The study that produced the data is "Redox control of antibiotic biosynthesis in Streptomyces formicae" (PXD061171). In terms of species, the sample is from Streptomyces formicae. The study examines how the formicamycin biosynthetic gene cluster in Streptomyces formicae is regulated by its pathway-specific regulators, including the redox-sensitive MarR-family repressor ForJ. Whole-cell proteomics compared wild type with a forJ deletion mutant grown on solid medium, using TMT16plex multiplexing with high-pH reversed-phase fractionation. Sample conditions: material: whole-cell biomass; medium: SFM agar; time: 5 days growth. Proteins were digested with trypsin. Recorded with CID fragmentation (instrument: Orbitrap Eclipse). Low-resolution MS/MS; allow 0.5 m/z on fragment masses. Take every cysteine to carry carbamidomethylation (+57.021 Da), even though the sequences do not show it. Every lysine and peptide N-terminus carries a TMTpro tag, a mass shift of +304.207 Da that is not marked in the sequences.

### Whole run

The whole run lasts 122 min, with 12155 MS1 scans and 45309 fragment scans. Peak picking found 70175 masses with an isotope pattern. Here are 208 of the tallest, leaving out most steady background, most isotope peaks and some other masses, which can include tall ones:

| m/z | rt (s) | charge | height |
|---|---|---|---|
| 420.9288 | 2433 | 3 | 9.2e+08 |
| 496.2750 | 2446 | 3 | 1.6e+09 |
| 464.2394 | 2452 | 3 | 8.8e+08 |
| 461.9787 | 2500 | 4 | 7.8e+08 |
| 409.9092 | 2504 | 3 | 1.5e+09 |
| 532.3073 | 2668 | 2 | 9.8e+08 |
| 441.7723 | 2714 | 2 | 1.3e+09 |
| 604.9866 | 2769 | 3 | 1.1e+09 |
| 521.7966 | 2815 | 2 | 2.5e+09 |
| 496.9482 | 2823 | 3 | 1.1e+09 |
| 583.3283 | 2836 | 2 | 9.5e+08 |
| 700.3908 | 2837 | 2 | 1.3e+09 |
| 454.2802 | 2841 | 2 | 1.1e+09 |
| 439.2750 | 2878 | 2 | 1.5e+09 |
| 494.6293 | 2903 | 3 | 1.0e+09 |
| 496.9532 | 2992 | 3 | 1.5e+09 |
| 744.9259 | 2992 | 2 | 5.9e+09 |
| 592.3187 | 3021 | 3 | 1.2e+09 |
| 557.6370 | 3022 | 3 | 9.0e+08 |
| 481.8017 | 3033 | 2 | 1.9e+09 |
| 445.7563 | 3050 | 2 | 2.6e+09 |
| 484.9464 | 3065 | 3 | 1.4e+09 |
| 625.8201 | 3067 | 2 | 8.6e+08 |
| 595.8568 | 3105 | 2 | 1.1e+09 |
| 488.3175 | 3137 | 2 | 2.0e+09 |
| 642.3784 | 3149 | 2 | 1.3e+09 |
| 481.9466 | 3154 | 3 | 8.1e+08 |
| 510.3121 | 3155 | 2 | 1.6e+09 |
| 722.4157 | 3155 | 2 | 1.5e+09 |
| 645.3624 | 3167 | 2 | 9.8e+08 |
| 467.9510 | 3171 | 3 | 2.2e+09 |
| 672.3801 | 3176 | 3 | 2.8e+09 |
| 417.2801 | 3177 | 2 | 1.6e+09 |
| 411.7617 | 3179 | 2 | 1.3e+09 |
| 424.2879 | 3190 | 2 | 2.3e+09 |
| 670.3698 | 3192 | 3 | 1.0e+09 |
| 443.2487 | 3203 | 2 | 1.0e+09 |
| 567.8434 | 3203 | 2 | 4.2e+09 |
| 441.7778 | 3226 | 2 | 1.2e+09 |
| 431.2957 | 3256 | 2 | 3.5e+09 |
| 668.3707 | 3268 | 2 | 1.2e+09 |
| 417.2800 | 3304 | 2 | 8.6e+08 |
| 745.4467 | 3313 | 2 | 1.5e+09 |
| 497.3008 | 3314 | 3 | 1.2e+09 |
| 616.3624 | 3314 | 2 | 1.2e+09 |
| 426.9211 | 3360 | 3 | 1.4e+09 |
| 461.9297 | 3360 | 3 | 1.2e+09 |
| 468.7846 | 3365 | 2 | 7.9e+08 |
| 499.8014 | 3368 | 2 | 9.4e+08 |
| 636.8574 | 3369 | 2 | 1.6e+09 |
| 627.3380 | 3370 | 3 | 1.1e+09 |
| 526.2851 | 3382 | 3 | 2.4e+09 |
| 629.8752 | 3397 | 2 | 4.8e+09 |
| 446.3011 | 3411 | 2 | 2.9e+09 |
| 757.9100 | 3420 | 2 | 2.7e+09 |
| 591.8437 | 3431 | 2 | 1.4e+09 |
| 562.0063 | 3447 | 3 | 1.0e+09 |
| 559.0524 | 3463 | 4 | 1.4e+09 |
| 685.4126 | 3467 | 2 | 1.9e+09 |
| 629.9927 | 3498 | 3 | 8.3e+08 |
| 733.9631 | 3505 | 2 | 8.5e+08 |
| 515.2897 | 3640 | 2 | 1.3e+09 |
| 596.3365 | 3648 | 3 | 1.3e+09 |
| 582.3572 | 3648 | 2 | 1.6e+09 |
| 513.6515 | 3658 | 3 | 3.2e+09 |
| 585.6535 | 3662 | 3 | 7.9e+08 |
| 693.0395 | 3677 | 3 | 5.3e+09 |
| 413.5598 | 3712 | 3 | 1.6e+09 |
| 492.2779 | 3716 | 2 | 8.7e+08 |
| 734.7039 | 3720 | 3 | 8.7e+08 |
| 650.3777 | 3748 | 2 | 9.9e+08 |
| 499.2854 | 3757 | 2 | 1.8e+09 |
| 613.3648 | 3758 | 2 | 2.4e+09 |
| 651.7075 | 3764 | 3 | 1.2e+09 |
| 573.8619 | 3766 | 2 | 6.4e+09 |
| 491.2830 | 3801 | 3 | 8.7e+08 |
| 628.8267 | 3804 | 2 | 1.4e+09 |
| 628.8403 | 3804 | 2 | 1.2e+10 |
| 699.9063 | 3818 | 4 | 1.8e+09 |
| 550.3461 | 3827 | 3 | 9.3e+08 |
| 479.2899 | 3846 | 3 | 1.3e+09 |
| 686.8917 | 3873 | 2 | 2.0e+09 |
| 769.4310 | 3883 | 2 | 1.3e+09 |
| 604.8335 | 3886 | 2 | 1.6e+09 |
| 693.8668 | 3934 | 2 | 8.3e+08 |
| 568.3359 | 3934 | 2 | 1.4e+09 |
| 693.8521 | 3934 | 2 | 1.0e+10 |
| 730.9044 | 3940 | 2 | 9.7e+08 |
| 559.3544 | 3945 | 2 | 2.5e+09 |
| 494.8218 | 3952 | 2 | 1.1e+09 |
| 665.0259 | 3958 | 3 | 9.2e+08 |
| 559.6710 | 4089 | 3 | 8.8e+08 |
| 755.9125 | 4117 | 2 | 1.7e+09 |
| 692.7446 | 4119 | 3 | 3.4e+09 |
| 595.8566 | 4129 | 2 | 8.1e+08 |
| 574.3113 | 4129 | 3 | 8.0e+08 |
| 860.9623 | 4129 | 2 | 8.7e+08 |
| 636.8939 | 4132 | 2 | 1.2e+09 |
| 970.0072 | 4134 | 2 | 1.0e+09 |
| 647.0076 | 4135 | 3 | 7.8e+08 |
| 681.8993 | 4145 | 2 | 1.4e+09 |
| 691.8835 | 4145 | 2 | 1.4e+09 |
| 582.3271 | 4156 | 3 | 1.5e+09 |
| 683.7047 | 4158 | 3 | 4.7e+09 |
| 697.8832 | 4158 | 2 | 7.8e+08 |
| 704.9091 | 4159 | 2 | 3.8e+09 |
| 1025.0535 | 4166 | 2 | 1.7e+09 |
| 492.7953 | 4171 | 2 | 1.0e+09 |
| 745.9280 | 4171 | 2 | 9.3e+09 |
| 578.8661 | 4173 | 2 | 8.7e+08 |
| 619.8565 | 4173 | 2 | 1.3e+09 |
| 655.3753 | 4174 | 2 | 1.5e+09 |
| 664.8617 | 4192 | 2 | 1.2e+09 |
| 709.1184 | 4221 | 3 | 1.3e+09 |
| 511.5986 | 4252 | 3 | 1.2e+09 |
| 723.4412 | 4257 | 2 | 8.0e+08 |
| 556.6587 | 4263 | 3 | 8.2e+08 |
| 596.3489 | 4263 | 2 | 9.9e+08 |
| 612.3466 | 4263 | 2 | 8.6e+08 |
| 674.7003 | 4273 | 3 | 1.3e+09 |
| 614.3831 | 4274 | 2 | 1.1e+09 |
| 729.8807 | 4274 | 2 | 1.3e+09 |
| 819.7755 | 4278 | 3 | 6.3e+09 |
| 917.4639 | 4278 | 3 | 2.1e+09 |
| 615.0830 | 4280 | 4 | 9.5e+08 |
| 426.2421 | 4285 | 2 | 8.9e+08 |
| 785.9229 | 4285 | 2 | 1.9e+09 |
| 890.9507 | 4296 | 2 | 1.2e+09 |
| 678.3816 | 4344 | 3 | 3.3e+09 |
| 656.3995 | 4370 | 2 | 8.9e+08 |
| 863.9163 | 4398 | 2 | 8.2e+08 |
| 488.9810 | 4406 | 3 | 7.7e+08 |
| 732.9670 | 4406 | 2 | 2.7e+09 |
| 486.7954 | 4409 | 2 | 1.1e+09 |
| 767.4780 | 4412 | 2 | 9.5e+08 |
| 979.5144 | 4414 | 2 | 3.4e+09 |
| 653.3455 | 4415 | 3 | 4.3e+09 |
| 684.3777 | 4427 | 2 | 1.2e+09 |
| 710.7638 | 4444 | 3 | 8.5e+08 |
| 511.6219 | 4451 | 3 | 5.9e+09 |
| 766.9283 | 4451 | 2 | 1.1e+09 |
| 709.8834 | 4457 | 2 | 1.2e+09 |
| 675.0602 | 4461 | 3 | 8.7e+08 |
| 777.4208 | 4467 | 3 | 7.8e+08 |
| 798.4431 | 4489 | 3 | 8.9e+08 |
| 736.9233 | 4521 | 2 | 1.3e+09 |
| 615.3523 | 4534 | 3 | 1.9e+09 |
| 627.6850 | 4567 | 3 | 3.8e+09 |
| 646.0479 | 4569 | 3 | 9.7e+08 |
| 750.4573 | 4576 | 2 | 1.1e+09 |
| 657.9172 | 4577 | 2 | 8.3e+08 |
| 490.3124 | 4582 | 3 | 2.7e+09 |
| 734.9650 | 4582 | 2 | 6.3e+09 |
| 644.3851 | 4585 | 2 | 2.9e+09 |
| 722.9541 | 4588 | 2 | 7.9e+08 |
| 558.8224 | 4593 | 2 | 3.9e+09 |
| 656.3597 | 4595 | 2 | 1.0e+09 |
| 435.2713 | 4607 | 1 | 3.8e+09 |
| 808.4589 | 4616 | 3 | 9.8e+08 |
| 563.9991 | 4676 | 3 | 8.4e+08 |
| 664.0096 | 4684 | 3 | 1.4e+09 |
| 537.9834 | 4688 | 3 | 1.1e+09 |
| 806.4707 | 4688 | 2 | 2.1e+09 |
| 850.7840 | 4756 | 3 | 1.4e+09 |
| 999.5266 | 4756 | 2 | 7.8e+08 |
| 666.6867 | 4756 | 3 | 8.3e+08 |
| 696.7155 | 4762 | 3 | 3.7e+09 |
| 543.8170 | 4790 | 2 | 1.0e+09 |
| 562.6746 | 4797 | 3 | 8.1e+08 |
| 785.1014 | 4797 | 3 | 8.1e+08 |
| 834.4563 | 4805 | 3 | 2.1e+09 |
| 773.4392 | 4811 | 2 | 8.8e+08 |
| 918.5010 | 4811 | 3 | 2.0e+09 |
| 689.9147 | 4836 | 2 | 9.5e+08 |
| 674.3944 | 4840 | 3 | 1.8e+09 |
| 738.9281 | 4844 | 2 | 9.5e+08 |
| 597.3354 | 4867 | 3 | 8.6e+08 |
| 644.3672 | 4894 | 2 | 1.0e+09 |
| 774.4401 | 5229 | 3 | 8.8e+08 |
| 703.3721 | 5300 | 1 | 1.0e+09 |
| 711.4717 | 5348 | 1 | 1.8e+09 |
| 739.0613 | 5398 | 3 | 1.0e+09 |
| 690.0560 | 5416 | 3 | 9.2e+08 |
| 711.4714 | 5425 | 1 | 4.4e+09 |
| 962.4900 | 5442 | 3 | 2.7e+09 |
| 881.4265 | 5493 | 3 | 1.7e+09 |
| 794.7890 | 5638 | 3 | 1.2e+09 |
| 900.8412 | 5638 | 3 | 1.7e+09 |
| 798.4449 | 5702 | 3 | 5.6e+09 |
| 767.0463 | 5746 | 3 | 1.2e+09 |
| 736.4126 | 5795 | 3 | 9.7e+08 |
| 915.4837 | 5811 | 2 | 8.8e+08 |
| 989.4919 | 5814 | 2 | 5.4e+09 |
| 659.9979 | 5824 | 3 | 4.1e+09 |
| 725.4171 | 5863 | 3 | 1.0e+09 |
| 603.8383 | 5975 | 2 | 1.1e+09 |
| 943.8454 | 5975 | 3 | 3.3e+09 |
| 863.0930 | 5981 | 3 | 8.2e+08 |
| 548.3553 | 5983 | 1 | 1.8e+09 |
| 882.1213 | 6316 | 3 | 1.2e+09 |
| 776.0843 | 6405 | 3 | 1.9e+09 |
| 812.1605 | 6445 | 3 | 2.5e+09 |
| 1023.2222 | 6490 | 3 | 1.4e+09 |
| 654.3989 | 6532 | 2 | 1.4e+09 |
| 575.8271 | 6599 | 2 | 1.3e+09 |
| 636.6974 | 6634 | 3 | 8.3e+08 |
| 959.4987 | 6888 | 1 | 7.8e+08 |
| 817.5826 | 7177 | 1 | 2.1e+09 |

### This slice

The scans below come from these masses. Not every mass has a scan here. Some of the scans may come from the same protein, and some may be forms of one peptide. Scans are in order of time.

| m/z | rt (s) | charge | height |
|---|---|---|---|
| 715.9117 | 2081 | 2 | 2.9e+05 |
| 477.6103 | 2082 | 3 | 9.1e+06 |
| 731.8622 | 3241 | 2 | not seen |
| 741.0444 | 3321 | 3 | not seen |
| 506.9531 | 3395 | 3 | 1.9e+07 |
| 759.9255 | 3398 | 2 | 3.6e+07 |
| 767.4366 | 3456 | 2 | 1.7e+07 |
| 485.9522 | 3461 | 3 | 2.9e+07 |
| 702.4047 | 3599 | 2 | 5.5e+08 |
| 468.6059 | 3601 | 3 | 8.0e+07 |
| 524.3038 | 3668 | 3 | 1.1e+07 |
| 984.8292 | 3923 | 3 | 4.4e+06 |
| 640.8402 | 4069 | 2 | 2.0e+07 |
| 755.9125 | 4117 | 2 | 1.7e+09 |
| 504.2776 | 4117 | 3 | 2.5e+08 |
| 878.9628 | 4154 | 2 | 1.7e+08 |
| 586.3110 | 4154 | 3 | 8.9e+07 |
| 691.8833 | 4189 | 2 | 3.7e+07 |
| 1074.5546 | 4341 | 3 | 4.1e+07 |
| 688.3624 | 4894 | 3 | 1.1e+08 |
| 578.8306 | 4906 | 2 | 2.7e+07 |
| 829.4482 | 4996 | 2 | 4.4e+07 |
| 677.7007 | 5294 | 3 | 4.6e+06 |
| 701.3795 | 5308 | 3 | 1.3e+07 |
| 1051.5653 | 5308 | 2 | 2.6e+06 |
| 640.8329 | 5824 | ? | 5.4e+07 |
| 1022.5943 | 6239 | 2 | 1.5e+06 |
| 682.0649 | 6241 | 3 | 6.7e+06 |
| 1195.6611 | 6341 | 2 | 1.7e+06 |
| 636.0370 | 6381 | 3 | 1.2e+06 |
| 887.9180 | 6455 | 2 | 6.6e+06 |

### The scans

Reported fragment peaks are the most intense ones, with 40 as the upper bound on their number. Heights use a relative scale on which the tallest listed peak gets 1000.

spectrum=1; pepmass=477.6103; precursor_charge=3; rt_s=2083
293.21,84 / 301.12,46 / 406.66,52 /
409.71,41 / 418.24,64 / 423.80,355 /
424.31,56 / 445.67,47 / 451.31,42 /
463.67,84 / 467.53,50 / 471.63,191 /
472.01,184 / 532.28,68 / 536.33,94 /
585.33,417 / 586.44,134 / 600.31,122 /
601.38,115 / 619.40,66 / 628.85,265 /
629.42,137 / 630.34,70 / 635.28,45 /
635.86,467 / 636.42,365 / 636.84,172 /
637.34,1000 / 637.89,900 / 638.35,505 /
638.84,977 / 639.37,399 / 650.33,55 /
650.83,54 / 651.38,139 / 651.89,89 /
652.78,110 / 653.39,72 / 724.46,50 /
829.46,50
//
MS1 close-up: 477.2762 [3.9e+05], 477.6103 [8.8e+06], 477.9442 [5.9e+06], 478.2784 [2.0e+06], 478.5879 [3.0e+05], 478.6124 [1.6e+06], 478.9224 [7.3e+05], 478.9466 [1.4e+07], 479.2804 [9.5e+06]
Match: LNSARPQQGR [confident, 99%]
From: Serine protease (KY5_5120, A0A291QF06)
Matched peaks: 585.33: y5, 423.80: b5^2, 628.85: b9^2, 471.63: precursor-H2O^3, 586.44: y5 iso1, 600.31: b8^2, 536.33: b7^2, 293.21: y5^2, 532.28: b2, 619.40: b3, 418.24: b1, 406.66: y7^2, 829.46: b5-NH3

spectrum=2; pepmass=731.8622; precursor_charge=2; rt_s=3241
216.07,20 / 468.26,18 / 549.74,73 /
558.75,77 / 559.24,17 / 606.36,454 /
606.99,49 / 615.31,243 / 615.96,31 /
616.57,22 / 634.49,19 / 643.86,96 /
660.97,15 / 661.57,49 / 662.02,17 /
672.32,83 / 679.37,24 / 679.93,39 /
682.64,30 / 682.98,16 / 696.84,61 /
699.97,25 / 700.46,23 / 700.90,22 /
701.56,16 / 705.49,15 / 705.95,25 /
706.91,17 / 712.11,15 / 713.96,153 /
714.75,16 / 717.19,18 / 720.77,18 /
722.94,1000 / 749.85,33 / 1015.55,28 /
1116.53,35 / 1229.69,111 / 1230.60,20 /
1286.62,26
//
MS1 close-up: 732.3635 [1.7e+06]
Match: YTSACQTIGGT [probable, 85%]
From: Serine protease (KY5_5120, A0A291QF06)
Matched peaks: 722.94: precursor-H2O^2, 1229.69: b8, 1116.53: b7, 1015.55: b6, 1286.62: b9, 1230.60: b8 iso1

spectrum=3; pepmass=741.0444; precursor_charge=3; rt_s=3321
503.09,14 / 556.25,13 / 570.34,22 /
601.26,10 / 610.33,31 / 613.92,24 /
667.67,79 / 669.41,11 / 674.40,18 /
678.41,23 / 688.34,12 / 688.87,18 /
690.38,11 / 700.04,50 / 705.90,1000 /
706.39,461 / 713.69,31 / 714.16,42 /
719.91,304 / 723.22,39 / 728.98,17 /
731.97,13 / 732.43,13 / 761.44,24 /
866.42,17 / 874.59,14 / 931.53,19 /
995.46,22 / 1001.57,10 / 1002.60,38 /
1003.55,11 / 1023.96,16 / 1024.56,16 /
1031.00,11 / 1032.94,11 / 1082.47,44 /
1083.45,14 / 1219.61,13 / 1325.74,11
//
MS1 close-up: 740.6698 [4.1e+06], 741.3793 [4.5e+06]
Match: TGLNAIGAHSETSAM(+15.99)IGDR [confident, 99%]
From: Putative NagD-like phosphatase, Actinobacterial subfamily (KY5_2994c, A0A291Q8Q6)
Matched peaks: 719.91: b12-H2O^2, 1082.47: y10, 1002.60: b8, 610.33: y11^2, 761.44: b5, 613.92: b10^2, 570.34: b9^2, 995.46: y9, 1083.45: y10 iso1, 1003.55: b8 iso1

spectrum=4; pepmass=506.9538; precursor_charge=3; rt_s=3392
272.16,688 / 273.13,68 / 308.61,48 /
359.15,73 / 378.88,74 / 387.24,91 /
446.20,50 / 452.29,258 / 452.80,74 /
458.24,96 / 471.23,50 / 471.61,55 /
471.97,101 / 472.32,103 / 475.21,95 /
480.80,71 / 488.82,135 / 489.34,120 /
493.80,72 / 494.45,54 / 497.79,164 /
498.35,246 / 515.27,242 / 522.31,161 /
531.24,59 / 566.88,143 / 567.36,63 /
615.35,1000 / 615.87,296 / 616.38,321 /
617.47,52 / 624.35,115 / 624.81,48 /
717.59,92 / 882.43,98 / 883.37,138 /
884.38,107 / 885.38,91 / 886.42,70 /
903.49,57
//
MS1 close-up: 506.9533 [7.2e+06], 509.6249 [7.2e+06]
Match: VVITGETGADPR [confident, 99%]
From: UDP-glucose 4-epimerase (KY5_0153c, A0A291Q0G1)
Matched peaks: 615.35: b10-H2O^2, 272.16: y2, 452.29: y9^2 or b6^2, 515.27: y5, 522.31: b8-H2O^2, 566.88: b9^2, 624.35: b10^2, 458.24: y4, 717.59: b4, 387.24: y3, 493.80: b7-H2O^2, 531.24: b8^2

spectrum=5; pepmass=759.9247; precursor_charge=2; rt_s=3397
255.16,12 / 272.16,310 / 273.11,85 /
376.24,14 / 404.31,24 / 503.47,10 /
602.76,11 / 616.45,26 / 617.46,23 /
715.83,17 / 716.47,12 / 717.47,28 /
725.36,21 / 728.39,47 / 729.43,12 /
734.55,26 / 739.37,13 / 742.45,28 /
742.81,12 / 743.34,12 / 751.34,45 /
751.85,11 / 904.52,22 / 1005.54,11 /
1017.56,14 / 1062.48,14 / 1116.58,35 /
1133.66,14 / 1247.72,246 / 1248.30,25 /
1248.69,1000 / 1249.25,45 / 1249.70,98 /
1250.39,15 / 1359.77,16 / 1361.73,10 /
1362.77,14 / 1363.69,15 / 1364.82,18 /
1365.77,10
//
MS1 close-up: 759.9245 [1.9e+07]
Match: VVITGETGADPR [probable, 90%]
From: UDP-glucose 4-epimerase (KY5_0153c, A0A291Q0G1)
Matched peaks: 272.16: y2, 1247.72: b10, 728.39: y7-NH3, 717.47: b4, 616.45: b3, 404.31: b1, 729.43: y7-NH3 iso1

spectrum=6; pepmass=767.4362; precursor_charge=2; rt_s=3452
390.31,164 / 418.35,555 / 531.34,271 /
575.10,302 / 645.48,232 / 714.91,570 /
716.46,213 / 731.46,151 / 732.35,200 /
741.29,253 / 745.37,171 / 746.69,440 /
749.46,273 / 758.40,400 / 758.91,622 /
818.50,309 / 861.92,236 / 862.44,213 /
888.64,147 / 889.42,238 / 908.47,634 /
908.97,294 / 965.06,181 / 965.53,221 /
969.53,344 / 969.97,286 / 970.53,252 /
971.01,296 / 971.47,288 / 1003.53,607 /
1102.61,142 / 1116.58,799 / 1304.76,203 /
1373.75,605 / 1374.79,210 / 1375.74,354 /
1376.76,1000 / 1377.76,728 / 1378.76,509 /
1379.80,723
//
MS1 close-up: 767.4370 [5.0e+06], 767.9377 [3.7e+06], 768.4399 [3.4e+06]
Match: LLNASGGNAGTVR [confident, 99%]
From: Serine protease (KY5_5120, A0A291QF06)
Matched peaks: 1116.58: y12, 1003.53: y11, 418.35: b1, 758.40: precursor-H2O^2, 818.50: y9, 531.34: b2, 889.42: y10, 645.48: b3, 716.46: b4, 390.31: a1, 731.46: y8, 1102.61: b9

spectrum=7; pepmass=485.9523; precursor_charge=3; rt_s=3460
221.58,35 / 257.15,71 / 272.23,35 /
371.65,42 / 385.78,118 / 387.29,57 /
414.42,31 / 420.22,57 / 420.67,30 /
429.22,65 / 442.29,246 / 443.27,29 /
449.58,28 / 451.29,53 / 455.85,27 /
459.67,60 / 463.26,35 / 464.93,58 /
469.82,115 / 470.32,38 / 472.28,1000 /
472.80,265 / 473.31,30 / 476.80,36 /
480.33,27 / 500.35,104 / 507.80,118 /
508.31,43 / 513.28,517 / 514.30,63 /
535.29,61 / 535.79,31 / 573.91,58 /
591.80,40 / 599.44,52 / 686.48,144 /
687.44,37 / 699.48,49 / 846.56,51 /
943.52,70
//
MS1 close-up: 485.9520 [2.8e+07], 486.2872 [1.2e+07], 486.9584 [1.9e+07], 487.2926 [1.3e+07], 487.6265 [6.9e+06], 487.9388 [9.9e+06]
Match: HAPCSVLIVR [confident, 99%]
From: Universal stress protein (KY5_4324c, A0A291QCJ1)
Matched peaks: 472.28: y8^2, 513.28: b2, 442.29: b1, 686.48: y6, 507.80: y9^2, 385.78: b4^2, 469.82: b6-H2O^2, 500.35: y4, 943.52: y8, 429.22: b5^2, 514.30: b2 iso1, 535.29: b7^2, 387.29: y3, 599.44: y5, 846.56: y7, 591.80: b8^2, 687.44: y6 iso1, 443.27: b1 iso1

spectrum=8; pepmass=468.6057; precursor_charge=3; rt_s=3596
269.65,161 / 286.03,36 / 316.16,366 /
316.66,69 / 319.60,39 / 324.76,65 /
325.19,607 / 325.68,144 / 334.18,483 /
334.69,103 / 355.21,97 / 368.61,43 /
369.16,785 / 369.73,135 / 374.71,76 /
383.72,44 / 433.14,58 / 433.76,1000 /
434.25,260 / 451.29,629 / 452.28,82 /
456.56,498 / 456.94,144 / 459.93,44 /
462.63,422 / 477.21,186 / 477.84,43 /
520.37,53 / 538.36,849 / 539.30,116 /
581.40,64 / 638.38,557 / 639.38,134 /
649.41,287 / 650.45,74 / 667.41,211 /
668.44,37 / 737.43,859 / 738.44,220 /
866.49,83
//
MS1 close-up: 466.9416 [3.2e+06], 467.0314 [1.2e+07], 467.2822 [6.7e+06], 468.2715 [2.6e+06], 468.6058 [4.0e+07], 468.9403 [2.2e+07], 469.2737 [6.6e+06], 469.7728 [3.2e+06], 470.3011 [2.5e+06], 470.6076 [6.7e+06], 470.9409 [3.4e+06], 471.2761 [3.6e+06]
Match: TPYAESK [confident, 98%]
From: UDP-glucose 4-epimerase (KY5_0153c, A0A291Q0G1)
Matched peaks: 433.76: b5^2, 737.43: b4, 538.36: y2, 369.16: b4^2, 451.29: y1, 638.38: a3, 462.63: precursor-H2O^3, 649.41: y3-H2O, 667.41: y3, 477.21: b6^2, 269.65: y2^2, 539.30: y2 iso1, 334.69: y3^2, 866.49: b5, 452.28: y1 iso1, 520.37: y2-H2O, 668.44: y3 iso1

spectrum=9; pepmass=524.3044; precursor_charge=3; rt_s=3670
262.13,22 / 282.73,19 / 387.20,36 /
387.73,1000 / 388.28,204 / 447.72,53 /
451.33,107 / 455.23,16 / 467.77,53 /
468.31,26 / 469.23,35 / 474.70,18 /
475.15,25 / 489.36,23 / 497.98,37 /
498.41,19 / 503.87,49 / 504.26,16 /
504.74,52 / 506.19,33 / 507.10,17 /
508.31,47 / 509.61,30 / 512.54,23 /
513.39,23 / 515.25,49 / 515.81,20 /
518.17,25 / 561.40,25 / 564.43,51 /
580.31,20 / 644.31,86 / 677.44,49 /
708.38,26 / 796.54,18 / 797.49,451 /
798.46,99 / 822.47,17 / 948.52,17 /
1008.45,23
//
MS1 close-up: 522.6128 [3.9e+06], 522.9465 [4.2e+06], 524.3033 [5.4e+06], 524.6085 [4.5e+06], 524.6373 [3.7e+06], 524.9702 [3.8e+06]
Match: no reliable match

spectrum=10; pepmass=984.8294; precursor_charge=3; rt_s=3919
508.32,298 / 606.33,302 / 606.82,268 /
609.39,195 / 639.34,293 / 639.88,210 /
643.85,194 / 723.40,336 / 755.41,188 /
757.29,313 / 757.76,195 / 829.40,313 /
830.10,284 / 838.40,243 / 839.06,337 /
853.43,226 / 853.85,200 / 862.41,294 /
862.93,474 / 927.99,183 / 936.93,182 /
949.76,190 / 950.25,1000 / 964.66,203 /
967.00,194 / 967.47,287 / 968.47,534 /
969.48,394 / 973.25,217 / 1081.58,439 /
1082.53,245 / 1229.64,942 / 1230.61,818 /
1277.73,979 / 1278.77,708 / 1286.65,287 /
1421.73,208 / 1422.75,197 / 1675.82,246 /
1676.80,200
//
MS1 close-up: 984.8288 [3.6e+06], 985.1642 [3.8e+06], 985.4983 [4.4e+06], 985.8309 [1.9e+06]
Match: YTSACQTIGGTSGSPVIDDETGK [probable, 90%]
From: Serine protease (KY5_5120, A0A291QF06)
Matched peaks: 1277.73: y9, 1229.64: b8, 1230.61: b8 iso1, 1278.77: y9 iso1, 968.47: y6, 862.93: y15^2, 1081.58: y7, 829.40: b14-H2O^2, 757.29: b12-H2O^2, 508.32: y2, 639.34: y9^2 or b3-NH3, 1286.65: b9, 1675.82: b14, 1082.53: y7 iso1, 838.40: b14^2, 853.43: y5, 1421.73: y11, 1676.80: b14 iso1, 1422.75: y11 iso1, 609.39: y3, 643.85: b9^2, 936.93: b16^2

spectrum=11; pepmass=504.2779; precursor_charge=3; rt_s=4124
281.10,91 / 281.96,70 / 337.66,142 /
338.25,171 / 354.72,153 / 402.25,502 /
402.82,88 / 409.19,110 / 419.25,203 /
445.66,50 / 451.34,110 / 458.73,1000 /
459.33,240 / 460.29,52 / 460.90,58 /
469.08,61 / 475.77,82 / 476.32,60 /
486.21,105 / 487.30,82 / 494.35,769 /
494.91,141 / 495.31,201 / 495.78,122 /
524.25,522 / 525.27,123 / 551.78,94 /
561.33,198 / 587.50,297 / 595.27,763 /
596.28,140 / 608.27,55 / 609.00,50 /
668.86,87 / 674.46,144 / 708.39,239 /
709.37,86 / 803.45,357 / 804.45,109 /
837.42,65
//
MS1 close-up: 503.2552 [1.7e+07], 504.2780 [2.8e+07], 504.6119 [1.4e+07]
Match: QGALELADAYR [confident, 99%]
From: UDP-glucose 4-epimerase (KY5_0153c, A0A291Q0G1)
Matched peaks: 458.73: b6^2, 494.35: b7^2, 595.27: y5, 524.25: y4, 402.25: b5^2, 803.45: b5, 587.50: b9^2, 708.39: y6, 419.25: y7^2, 561.33: b3, 338.25: y2, 354.72: y6^2, 674.46: b4, 596.28: y5 iso1, 525.27: y4 iso1, 409.19: y3, 804.45: b5 iso1, 551.78: b8^2, 668.86: b10^2, 709.37: y6 iso1, 475.77: y8^2, 837.42: y7

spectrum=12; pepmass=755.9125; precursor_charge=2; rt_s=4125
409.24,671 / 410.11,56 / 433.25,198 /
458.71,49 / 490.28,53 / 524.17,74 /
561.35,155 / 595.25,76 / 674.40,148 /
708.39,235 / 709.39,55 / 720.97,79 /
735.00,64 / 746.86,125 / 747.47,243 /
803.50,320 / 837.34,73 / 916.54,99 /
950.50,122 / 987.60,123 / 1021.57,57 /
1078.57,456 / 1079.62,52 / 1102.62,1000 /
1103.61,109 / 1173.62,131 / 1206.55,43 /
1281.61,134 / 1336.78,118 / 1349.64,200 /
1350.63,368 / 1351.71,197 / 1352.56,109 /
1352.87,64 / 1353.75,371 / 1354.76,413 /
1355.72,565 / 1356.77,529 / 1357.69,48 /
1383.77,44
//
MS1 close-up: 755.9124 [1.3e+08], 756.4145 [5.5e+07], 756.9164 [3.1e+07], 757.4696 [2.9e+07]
Same neutral mass as scan 11, in a different charge state and at about the same time. The peaks in common include scan 11's b3, b4, b5, y3, y4, y5, y6 and y7.
Match: QGALELADAYR [confident, 99%]
From: UDP-glucose 4-epimerase (KY5_0153c, A0A291Q0G1)
Matched peaks: 1102.62: b8, 409.24: y3, 1078.57: y10, 803.50: b5, 708.39: y6, 433.25: b1, 561.35: b3, 674.40: b4, 1173.62: b9, 746.86: precursor-H2O^2, 987.60: b7, 950.50: y8, 1336.78: b10, 1103.61: b8 iso1, 916.54: b6, 595.25: y5, 524.17: y4, 837.34: y7, 1021.57: y9, 410.11: y3 iso1, 709.39: y6 iso1, 490.28: b2, 1079.62: y10 iso1

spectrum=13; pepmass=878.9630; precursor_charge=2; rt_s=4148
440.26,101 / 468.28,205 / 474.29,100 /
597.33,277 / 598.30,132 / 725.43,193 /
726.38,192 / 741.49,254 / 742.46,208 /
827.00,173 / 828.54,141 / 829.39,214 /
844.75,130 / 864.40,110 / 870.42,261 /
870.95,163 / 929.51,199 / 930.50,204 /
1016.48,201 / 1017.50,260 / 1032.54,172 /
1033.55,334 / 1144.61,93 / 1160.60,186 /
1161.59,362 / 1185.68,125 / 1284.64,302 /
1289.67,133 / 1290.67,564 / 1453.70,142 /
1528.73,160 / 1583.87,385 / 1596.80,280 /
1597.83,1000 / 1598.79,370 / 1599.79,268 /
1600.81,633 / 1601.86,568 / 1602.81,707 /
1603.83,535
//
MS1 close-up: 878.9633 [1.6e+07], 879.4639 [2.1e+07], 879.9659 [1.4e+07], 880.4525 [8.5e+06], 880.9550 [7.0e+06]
Match: YEQGFSPAVGLER [confident, 99%]
From: Putative transferase (KY5_0157c, A0A291Q0Z8)
Matched peaks: 597.33: b2, 741.49: y7, 468.28: b1, 1016.48: b6, 929.51: b5, 725.43: b3, 1160.60: y11, 1032.54: y10, 870.95: precursor-NH3^2, 1453.70: b11, 828.54: y8, 1289.67: y12, 598.30: b2 iso1, 440.26: a1, 474.29: y4

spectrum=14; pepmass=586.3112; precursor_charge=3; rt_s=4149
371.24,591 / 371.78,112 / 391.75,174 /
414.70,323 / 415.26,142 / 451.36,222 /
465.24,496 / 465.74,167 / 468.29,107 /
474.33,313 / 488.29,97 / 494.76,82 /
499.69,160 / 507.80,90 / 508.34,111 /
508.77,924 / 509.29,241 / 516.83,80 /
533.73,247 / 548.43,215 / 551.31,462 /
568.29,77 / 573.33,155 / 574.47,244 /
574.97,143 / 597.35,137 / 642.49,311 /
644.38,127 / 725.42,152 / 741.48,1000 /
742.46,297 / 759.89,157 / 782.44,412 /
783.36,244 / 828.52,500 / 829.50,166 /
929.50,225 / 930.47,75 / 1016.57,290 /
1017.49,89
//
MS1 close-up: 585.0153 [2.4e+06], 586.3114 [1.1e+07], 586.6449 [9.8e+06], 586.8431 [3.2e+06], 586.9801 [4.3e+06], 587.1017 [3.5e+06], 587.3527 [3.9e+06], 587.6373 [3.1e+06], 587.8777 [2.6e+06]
The same neutral mass as scan 13, at another charge and at about the same time. The peaks in common include that scan's b1, b2, b3, b5, b6, y4, y7 and y8.
Match: YEQGFSPAVGLER [confident, 99%]
From: Putative transferase (KY5_0157c, A0A291Q0Z8)
Matched peaks: 741.48: y7, 508.77: b6^2, 371.24: y7^2, 828.52: y8, 465.24: b5^2, 782.44: b4, 414.70: y8^2, 474.33: y4, 642.49: b9^2, 742.46: y7 iso1, 1016.57: b6, 783.36: b4 iso1, 929.50: b5, 548.43: b7-H2O^2, 829.50: y8 iso1, 573.33: y5, 725.42: b3, 597.35: b2, 644.38: y6, 468.29: b1, 488.29: y9^2, 507.80: y10-H2O^2, 1017.49: b6 iso1, 516.83: y10^2, 930.47: b5 iso1

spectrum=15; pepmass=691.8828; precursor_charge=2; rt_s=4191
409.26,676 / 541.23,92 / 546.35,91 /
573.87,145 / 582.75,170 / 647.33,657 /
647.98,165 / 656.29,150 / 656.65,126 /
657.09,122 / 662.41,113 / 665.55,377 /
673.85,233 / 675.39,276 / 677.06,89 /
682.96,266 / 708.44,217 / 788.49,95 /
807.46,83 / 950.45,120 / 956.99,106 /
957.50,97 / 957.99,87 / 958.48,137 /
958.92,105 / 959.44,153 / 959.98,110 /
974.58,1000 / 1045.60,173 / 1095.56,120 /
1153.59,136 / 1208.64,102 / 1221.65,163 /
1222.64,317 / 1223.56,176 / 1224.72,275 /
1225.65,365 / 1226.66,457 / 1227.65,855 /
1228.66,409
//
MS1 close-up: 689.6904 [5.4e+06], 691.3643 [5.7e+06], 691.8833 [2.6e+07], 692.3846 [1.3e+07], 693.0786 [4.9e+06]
Compared with scan 12, this peptide measures about 128.06 Da lighter. Recurring here: scan 12's y3, y6 and y8. Shifted by that mass: scan 12's b4 to 546.35 (b3 here), b5 to 675.39 (b4 here), b6 to 788.49 (b5 here), b8 to 974.58 (b7 here), b9 to 1045.60 (b8 here).
Match: GALELADAYR [confident, 99%]
From: UDP-glucose 4-epimerase (KY5_0153c, A0A291Q0G1)
Matched peaks: 974.58: b7, 409.26: y3, 675.39: b4, 682.96: precursor-H2O^2, 708.44: y6, 1045.60: b8, 950.45: y8, 1208.64: b9, 788.49: b5, 546.35: b3

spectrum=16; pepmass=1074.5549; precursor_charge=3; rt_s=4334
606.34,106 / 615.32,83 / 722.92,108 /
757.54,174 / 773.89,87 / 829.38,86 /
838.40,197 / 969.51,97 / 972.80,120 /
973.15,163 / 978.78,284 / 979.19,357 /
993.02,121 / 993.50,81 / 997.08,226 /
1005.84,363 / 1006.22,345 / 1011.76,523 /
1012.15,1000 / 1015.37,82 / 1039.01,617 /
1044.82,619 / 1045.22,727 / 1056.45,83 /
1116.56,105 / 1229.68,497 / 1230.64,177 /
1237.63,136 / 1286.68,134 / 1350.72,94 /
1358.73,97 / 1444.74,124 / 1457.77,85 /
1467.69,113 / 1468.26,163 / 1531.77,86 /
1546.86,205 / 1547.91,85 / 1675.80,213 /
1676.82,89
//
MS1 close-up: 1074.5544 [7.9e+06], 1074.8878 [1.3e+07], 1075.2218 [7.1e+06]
Relative to scan 10, the neutral mass is about 269.18 Da heavier. The peaks in common include that scan's b8, b9, b14 and b14^2. Moved by the same mass, divided by the ion's charge: that scan's y6 to 1237.63 (y9 here), y7 to 1350.72 (y10 here), y9 to 1546.86 (y12 here), y15^2 to 997.08 (y18^2 here).
Match: YTSACQTIGGTSGSPVIDDETGKVVA [probable, 90%]
From: Serine protease (KY5_5120, A0A291QF06)
Matched peaks: 1044.82: y19-H2O^2, 1229.68: b8, 997.08: y18^2, 1675.80: b14, 1546.86: y12, 838.40: b14^2, 1230.64: b8 iso1, 1237.63: y9, 1286.68: b9, 1444.74: b11, 993.02: b17^2, 1467.69: b23^2, 722.92: b11^2, 1116.56: b7, 1350.72: y10, 1676.82: b14 iso1, 773.89: y12^2, 829.38: b14-H2O^2, 1531.77: b12, 1547.91: y12 iso1, 615.32: b8^2, 1015.37: b6

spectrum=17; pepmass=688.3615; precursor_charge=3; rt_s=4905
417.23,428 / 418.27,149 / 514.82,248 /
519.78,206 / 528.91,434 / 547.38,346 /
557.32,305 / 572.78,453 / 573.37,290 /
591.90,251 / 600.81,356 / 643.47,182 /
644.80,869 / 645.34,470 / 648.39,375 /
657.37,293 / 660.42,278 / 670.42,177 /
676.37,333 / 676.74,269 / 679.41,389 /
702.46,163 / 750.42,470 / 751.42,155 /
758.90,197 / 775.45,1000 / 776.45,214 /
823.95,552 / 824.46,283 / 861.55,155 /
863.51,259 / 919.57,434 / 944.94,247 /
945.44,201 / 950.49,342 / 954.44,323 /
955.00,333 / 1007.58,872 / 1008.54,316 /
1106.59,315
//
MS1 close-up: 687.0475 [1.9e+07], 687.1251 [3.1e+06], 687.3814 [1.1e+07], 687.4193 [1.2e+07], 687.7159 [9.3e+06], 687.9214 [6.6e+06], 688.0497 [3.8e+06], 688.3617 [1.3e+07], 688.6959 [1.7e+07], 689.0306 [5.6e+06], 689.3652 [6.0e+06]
Match: LELN(+0.98)GSHGSLAFDLER [confident, 99%]
From: Oxidoreductase (KY5_6929, A0A291QK96)
Matched peaks: 775.45: b4, 1007.58: y9, 644.80: y12^2, 750.42: y6, 572.78: y10^2, 528.91: b7^2, 919.57: b6, 417.23: y3, 679.41: y5, 600.81: b9^2, 547.38: b2, 950.49: y8, 1008.54: y9 iso1, 557.32: b8^2, 657.37: b10^2, 660.42: b3, 863.51: y7, 591.90: b9-H2O^2, 944.94: b15^2, 776.45: b4 iso1, 758.90: y14^2, 643.47: b3-NH3, 702.46: y13^2, 751.42: y6 iso1

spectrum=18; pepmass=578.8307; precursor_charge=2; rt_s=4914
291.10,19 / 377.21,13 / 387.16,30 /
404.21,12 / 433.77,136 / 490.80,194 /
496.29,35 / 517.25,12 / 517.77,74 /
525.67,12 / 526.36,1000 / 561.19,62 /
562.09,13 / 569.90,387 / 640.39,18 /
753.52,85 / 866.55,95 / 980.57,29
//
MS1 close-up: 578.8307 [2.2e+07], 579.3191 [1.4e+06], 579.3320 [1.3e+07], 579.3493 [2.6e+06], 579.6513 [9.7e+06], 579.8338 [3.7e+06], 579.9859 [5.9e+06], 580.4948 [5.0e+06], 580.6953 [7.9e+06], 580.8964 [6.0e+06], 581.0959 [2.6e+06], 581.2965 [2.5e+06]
Match: SFTLLNAS [confident, 99%]
From: Serine protease (KY5_5120, A0A291QF06)
Matched peaks: 569.90: precursor-H2O^2, 866.55: b5, 753.52: b4, 387.16: y4-NH3, 980.57: b6, 291.10: y3, 640.39: b3

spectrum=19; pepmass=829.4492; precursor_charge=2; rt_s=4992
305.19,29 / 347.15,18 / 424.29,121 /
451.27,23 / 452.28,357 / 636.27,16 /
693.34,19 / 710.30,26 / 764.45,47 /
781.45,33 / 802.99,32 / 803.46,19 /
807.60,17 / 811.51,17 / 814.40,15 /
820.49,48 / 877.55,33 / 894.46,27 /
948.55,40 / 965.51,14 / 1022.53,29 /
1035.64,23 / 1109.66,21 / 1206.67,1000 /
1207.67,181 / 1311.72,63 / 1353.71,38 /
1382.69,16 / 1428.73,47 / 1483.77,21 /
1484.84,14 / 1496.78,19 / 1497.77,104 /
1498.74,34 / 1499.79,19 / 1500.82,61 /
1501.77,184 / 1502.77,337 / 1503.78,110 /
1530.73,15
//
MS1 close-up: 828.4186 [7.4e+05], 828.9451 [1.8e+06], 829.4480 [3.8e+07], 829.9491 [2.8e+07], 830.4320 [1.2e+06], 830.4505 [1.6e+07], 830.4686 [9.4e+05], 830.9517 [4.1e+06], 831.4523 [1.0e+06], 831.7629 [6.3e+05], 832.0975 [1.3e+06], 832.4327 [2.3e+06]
Match: FPSGALASFEATR [confident, 99%]
From: Oxidoreductase (KY5_6929, A0A291QK96)
Matched peaks: 1206.67: y12, 452.28: b1, 1207.67: y12 iso1, 424.29: a1, 1311.72: b10, 820.49: precursor-H2O^2, 764.45: b5, 948.55: b7, 877.55: b6, 781.45: y7, 1022.53: y10, 894.46: y8, 710.30: y6, 1035.64: b8, 1109.66: y11, 1483.77: b12, 347.15: y3, 1382.69: b11, 1484.84: b12 iso1

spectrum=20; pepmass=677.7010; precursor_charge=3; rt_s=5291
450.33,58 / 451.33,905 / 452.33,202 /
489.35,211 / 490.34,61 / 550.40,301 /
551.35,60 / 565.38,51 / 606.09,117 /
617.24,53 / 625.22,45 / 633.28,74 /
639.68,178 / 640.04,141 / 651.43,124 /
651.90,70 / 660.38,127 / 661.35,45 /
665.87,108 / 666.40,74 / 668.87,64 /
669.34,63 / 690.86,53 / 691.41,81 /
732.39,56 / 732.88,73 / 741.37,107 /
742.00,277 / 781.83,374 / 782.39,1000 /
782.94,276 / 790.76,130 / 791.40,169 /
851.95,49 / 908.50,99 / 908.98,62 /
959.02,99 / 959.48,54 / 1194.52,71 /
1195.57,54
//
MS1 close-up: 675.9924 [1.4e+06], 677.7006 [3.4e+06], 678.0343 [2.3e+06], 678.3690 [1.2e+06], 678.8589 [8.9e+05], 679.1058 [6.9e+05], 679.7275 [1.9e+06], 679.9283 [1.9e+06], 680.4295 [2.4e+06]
Match: AIPGFDCEWTVK [confident, 99%]
From: UDP-glucose 4-epimerase (KY5_0153c, A0A291Q0G1)
Matched peaks: 451.33: y1, 781.83: b11-H2O^2, 550.40: y2, 489.35: b2, 452.33: y1 iso1, 790.76: b11^2, 651.43: y3, 741.37: b10^2, 1194.52: b8, 490.34: b2 iso1, 551.35: y2 iso1, 732.39: b10-H2O^2, 1195.57: b8 iso1, 690.86: b9^2

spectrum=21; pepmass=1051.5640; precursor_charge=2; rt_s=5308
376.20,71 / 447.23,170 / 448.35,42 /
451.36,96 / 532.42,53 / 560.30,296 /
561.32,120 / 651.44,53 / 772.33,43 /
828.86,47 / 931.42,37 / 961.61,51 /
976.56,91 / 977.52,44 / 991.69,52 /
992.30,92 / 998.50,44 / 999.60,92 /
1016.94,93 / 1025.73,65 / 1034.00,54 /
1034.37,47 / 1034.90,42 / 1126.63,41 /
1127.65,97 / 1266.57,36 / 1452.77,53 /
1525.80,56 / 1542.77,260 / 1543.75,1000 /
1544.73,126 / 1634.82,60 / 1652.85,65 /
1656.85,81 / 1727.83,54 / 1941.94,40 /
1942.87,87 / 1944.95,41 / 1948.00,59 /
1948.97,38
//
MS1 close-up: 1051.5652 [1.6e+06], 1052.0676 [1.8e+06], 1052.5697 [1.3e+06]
Relative to scan 20, this peptide measures about 71.03 Da heavier. The peaks in common include that scan's y1 and y3. Shifted by that mass: that scan's b2 to 560.30 (b3 here).
Match: AAIPGFDCEWTVK [confident, 99%]
From: UDP-glucose 4-epimerase (KY5_0153c, A0A291Q0G1)
Matched peaks: 560.30: b3, 1542.77: y10, 447.23: b2, 561.32: b3 iso1, 451.36: y1, 976.56: b7, 376.20: b1, 1634.82: b12-NH3, 1525.80: y10-NH3, 651.44: y3, 977.52: b7 iso1, 448.35: b2 iso1, 1126.63: y6

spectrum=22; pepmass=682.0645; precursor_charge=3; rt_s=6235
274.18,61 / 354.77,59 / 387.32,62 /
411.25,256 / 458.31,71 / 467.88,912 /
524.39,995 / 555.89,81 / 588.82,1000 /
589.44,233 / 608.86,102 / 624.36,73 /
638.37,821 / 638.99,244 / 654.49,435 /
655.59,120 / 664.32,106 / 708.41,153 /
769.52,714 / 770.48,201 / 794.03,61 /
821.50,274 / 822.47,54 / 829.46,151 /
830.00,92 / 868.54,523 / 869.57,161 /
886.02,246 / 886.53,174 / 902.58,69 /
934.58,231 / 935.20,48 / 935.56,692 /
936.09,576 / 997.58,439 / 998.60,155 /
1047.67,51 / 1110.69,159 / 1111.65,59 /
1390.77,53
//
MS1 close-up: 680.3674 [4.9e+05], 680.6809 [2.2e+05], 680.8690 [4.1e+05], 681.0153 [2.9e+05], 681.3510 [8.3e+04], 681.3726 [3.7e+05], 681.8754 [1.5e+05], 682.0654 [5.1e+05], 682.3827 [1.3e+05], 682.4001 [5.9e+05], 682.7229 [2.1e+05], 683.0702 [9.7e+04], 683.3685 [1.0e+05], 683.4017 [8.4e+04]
Match: CTAALLLEVDPVALVR [confident, 99%]
From: Small RNA 2'-O-methyltransferase (KY5_6115, A0A291QI62)
Matched peaks: 588.82: b8^2, 524.39: b7^2, 467.88: b6^2, 638.37: b9^2, 769.52: y7, 935.56: b15^2, 868.54: y8, 997.58: y9, 654.49: y6, 821.50: b5, 411.25: b5^2, 886.02: b14^2, 934.58: b6, 770.48: y7 iso1, 869.57: y8 iso1, 1110.69: y10, 998.60: y9 iso1, 708.41: b4, 829.46: b13^2, 655.59: y6 iso1, 555.89: y10^2, 458.31: y4, 387.32: y3, 274.18: y2, 794.03: b12^2, 1111.65: y10 iso1, 354.77: b4^2, 822.47: b5 iso1, 1390.77: b10, 1047.67: b7

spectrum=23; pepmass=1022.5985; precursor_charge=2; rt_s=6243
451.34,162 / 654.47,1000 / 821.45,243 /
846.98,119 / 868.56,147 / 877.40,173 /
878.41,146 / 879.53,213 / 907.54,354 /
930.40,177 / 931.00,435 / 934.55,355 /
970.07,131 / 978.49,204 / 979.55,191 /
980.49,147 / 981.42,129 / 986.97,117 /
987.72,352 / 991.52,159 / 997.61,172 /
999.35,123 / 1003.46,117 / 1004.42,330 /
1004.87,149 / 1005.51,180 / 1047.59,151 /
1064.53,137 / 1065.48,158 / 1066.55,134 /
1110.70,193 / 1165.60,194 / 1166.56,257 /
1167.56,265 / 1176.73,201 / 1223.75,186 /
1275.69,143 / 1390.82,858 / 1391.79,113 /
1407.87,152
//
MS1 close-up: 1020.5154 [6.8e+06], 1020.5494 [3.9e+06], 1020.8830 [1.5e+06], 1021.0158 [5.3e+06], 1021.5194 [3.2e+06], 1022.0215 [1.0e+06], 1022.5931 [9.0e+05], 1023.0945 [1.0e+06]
The same neutral mass as scan 22, at another charge and at about the same time. The peaks in common include scan 22's b5, b6, b7, b10, y6, y8, y9 and y10.
Match: CTAALLLEVDPVALVR [probable, 90%]
From: Small RNA 2'-O-methyltransferase (KY5_6115, A0A291QI62)
Matched peaks: 654.47: y6, 1390.82: b10, 934.55: b6, 821.45: b5, 1176.73: b8, 1110.70: y10, 1223.75: y11, 997.61: y9, 1407.87: y13, 1047.59: b7, 868.56: y8, 1275.69: b9, 1391.79: b10 iso1

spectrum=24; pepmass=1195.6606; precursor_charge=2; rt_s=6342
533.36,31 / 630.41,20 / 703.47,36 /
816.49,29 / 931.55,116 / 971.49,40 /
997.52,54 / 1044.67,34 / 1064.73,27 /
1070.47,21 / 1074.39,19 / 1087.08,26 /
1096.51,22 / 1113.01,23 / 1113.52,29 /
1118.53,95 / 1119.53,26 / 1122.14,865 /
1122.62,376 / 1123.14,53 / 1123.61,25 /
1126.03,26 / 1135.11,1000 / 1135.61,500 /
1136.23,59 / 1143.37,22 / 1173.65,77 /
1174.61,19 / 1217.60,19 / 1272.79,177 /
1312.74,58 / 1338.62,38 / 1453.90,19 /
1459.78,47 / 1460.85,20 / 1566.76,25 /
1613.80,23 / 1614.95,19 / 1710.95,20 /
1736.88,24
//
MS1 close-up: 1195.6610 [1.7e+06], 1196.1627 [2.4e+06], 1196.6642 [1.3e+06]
Match: unknown

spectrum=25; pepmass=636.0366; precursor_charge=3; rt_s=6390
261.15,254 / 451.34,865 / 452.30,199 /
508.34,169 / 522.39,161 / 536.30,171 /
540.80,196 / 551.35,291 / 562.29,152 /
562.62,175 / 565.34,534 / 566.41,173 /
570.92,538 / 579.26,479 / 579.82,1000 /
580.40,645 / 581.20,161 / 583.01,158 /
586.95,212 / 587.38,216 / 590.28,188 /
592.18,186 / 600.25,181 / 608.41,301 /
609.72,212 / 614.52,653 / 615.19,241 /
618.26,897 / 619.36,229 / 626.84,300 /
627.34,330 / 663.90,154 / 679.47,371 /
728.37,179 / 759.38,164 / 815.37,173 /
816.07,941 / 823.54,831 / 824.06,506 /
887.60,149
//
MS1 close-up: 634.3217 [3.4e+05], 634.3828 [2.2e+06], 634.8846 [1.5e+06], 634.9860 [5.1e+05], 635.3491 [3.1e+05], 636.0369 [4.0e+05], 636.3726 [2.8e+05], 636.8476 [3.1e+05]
Match: none found

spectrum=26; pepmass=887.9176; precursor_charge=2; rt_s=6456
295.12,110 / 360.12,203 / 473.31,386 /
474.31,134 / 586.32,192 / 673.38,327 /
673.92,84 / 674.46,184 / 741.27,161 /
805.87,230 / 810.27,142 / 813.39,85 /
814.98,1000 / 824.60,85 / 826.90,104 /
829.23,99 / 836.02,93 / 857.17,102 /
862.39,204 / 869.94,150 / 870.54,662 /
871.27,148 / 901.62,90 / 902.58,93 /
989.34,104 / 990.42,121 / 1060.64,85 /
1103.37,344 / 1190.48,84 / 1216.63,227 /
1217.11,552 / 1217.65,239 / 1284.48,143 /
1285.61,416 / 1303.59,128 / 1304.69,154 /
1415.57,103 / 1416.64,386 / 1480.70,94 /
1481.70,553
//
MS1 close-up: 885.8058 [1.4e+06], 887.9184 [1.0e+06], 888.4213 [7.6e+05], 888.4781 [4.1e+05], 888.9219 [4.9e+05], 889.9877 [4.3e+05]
Match: no peptide assigned

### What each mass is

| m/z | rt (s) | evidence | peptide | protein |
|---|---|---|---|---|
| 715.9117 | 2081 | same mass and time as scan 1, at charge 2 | LNSARPQQGR | Serine protease (A0A291QF06) |
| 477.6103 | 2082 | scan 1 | LNSARPQQGR | Serine protease (A0A291QF06) |
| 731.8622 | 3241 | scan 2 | YTSACQTIGGT | Serine protease (A0A291QF06) |
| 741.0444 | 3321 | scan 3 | TGLNAIGAHSETSAM(+15.99)IGDR | Putative NagD-like phosphatase, Actinobacterial subfamily (A0A291Q8Q6) |
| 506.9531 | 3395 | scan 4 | VVITGETGADPR | UDP-glucose 4-epimerase (A0A291Q0G1) |
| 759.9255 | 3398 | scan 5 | VVITGETGADPR | UDP-glucose 4-epimerase (A0A291Q0G1) |
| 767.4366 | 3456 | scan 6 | LLNASGGNAGTVR | Serine protease (A0A291QF06) |
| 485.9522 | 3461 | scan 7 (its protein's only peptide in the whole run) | HAPCSVLIVR | Universal stress protein (A0A291QCJ1) (rests on one peptide) |
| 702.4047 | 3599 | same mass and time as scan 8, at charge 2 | TPYAESK | UDP-glucose 4-epimerase (A0A291Q0G1) |
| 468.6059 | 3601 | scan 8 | TPYAESK | UDP-glucose 4-epimerase (A0A291Q0G1) |
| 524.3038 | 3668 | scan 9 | not assigned | - |
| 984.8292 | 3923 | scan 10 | YTSACQTIGGTSGSPVIDDETGK | Serine protease (A0A291QF06) |
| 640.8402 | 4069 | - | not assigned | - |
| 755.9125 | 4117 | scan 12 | QGALELADAYR | UDP-glucose 4-epimerase (A0A291Q0G1) |
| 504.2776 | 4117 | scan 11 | QGALELADAYR | UDP-glucose 4-epimerase (A0A291Q0G1) |
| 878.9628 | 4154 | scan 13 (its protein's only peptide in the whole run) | YEQGFSPAVGLER | Putative transferase (A0A291Q0Z8) (rests on one peptide) |
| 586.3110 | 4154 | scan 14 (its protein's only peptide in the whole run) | YEQGFSPAVGLER | Putative transferase (A0A291Q0Z8) (rests on one peptide) |
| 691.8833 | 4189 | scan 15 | GALELADAYR | UDP-glucose 4-epimerase (A0A291Q0G1) |
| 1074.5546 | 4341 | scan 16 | YTSACQTIGGTSGSPVIDDETGKVVA | Serine protease (A0A291QF06) |
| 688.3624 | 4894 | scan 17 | LELN(+0.98)GSHGSLAFDLER | Oxidoreductase (A0A291QK96) |
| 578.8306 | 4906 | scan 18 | SFTLLNAS | Serine protease (A0A291QF06) |
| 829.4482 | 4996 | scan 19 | FPSGALASFEATR | Oxidoreductase (A0A291QK96) |
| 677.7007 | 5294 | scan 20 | AIPGFDCEWTVK | UDP-glucose 4-epimerase (A0A291Q0G1) |
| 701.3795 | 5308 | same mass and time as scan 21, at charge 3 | AAIPGFDCEWTVK | UDP-glucose 4-epimerase (A0A291Q0G1) |
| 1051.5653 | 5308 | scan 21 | AAIPGFDCEWTVK | UDP-glucose 4-epimerase (A0A291Q0G1) |
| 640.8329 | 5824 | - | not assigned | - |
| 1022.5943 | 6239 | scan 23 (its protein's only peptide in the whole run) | CTAALLLEVDPVALVR | Small RNA 2'-O-methyltransferase (A0A291QI62) (rests on one peptide) |
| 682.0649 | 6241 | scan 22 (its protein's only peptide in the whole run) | CTAALLLEVDPVALVR | Small RNA 2'-O-methyltransferase (A0A291QI62) (rests on one peptide) |
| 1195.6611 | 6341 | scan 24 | not assigned | - |
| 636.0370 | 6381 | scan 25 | not assigned | - |
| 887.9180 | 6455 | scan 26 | not assigned | - |

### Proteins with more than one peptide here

- Scans 1, 2, 6, 10, 16 and 18: 6 peptides of Serine protease (KY5_5120, A0A291QF06). These scans cover residues 93-108, 145-154 and 191-216 of its 283 residues.
- Scans 4, 5, 8, 11, 12, 15, 20 and 21: 6 peptides of UDP-glucose 4-epimerase (KY5_0153c, A0A291Q0G1). These scans cover residues 138-144, 260-271 and 282-305 of its 340 residues.
- Scans 17 and 19: 2 peptides of Oxidoreductase (KY5_6929, A0A291QK96). These scans cover residues 274-286 and 297-312 of its 408 residues.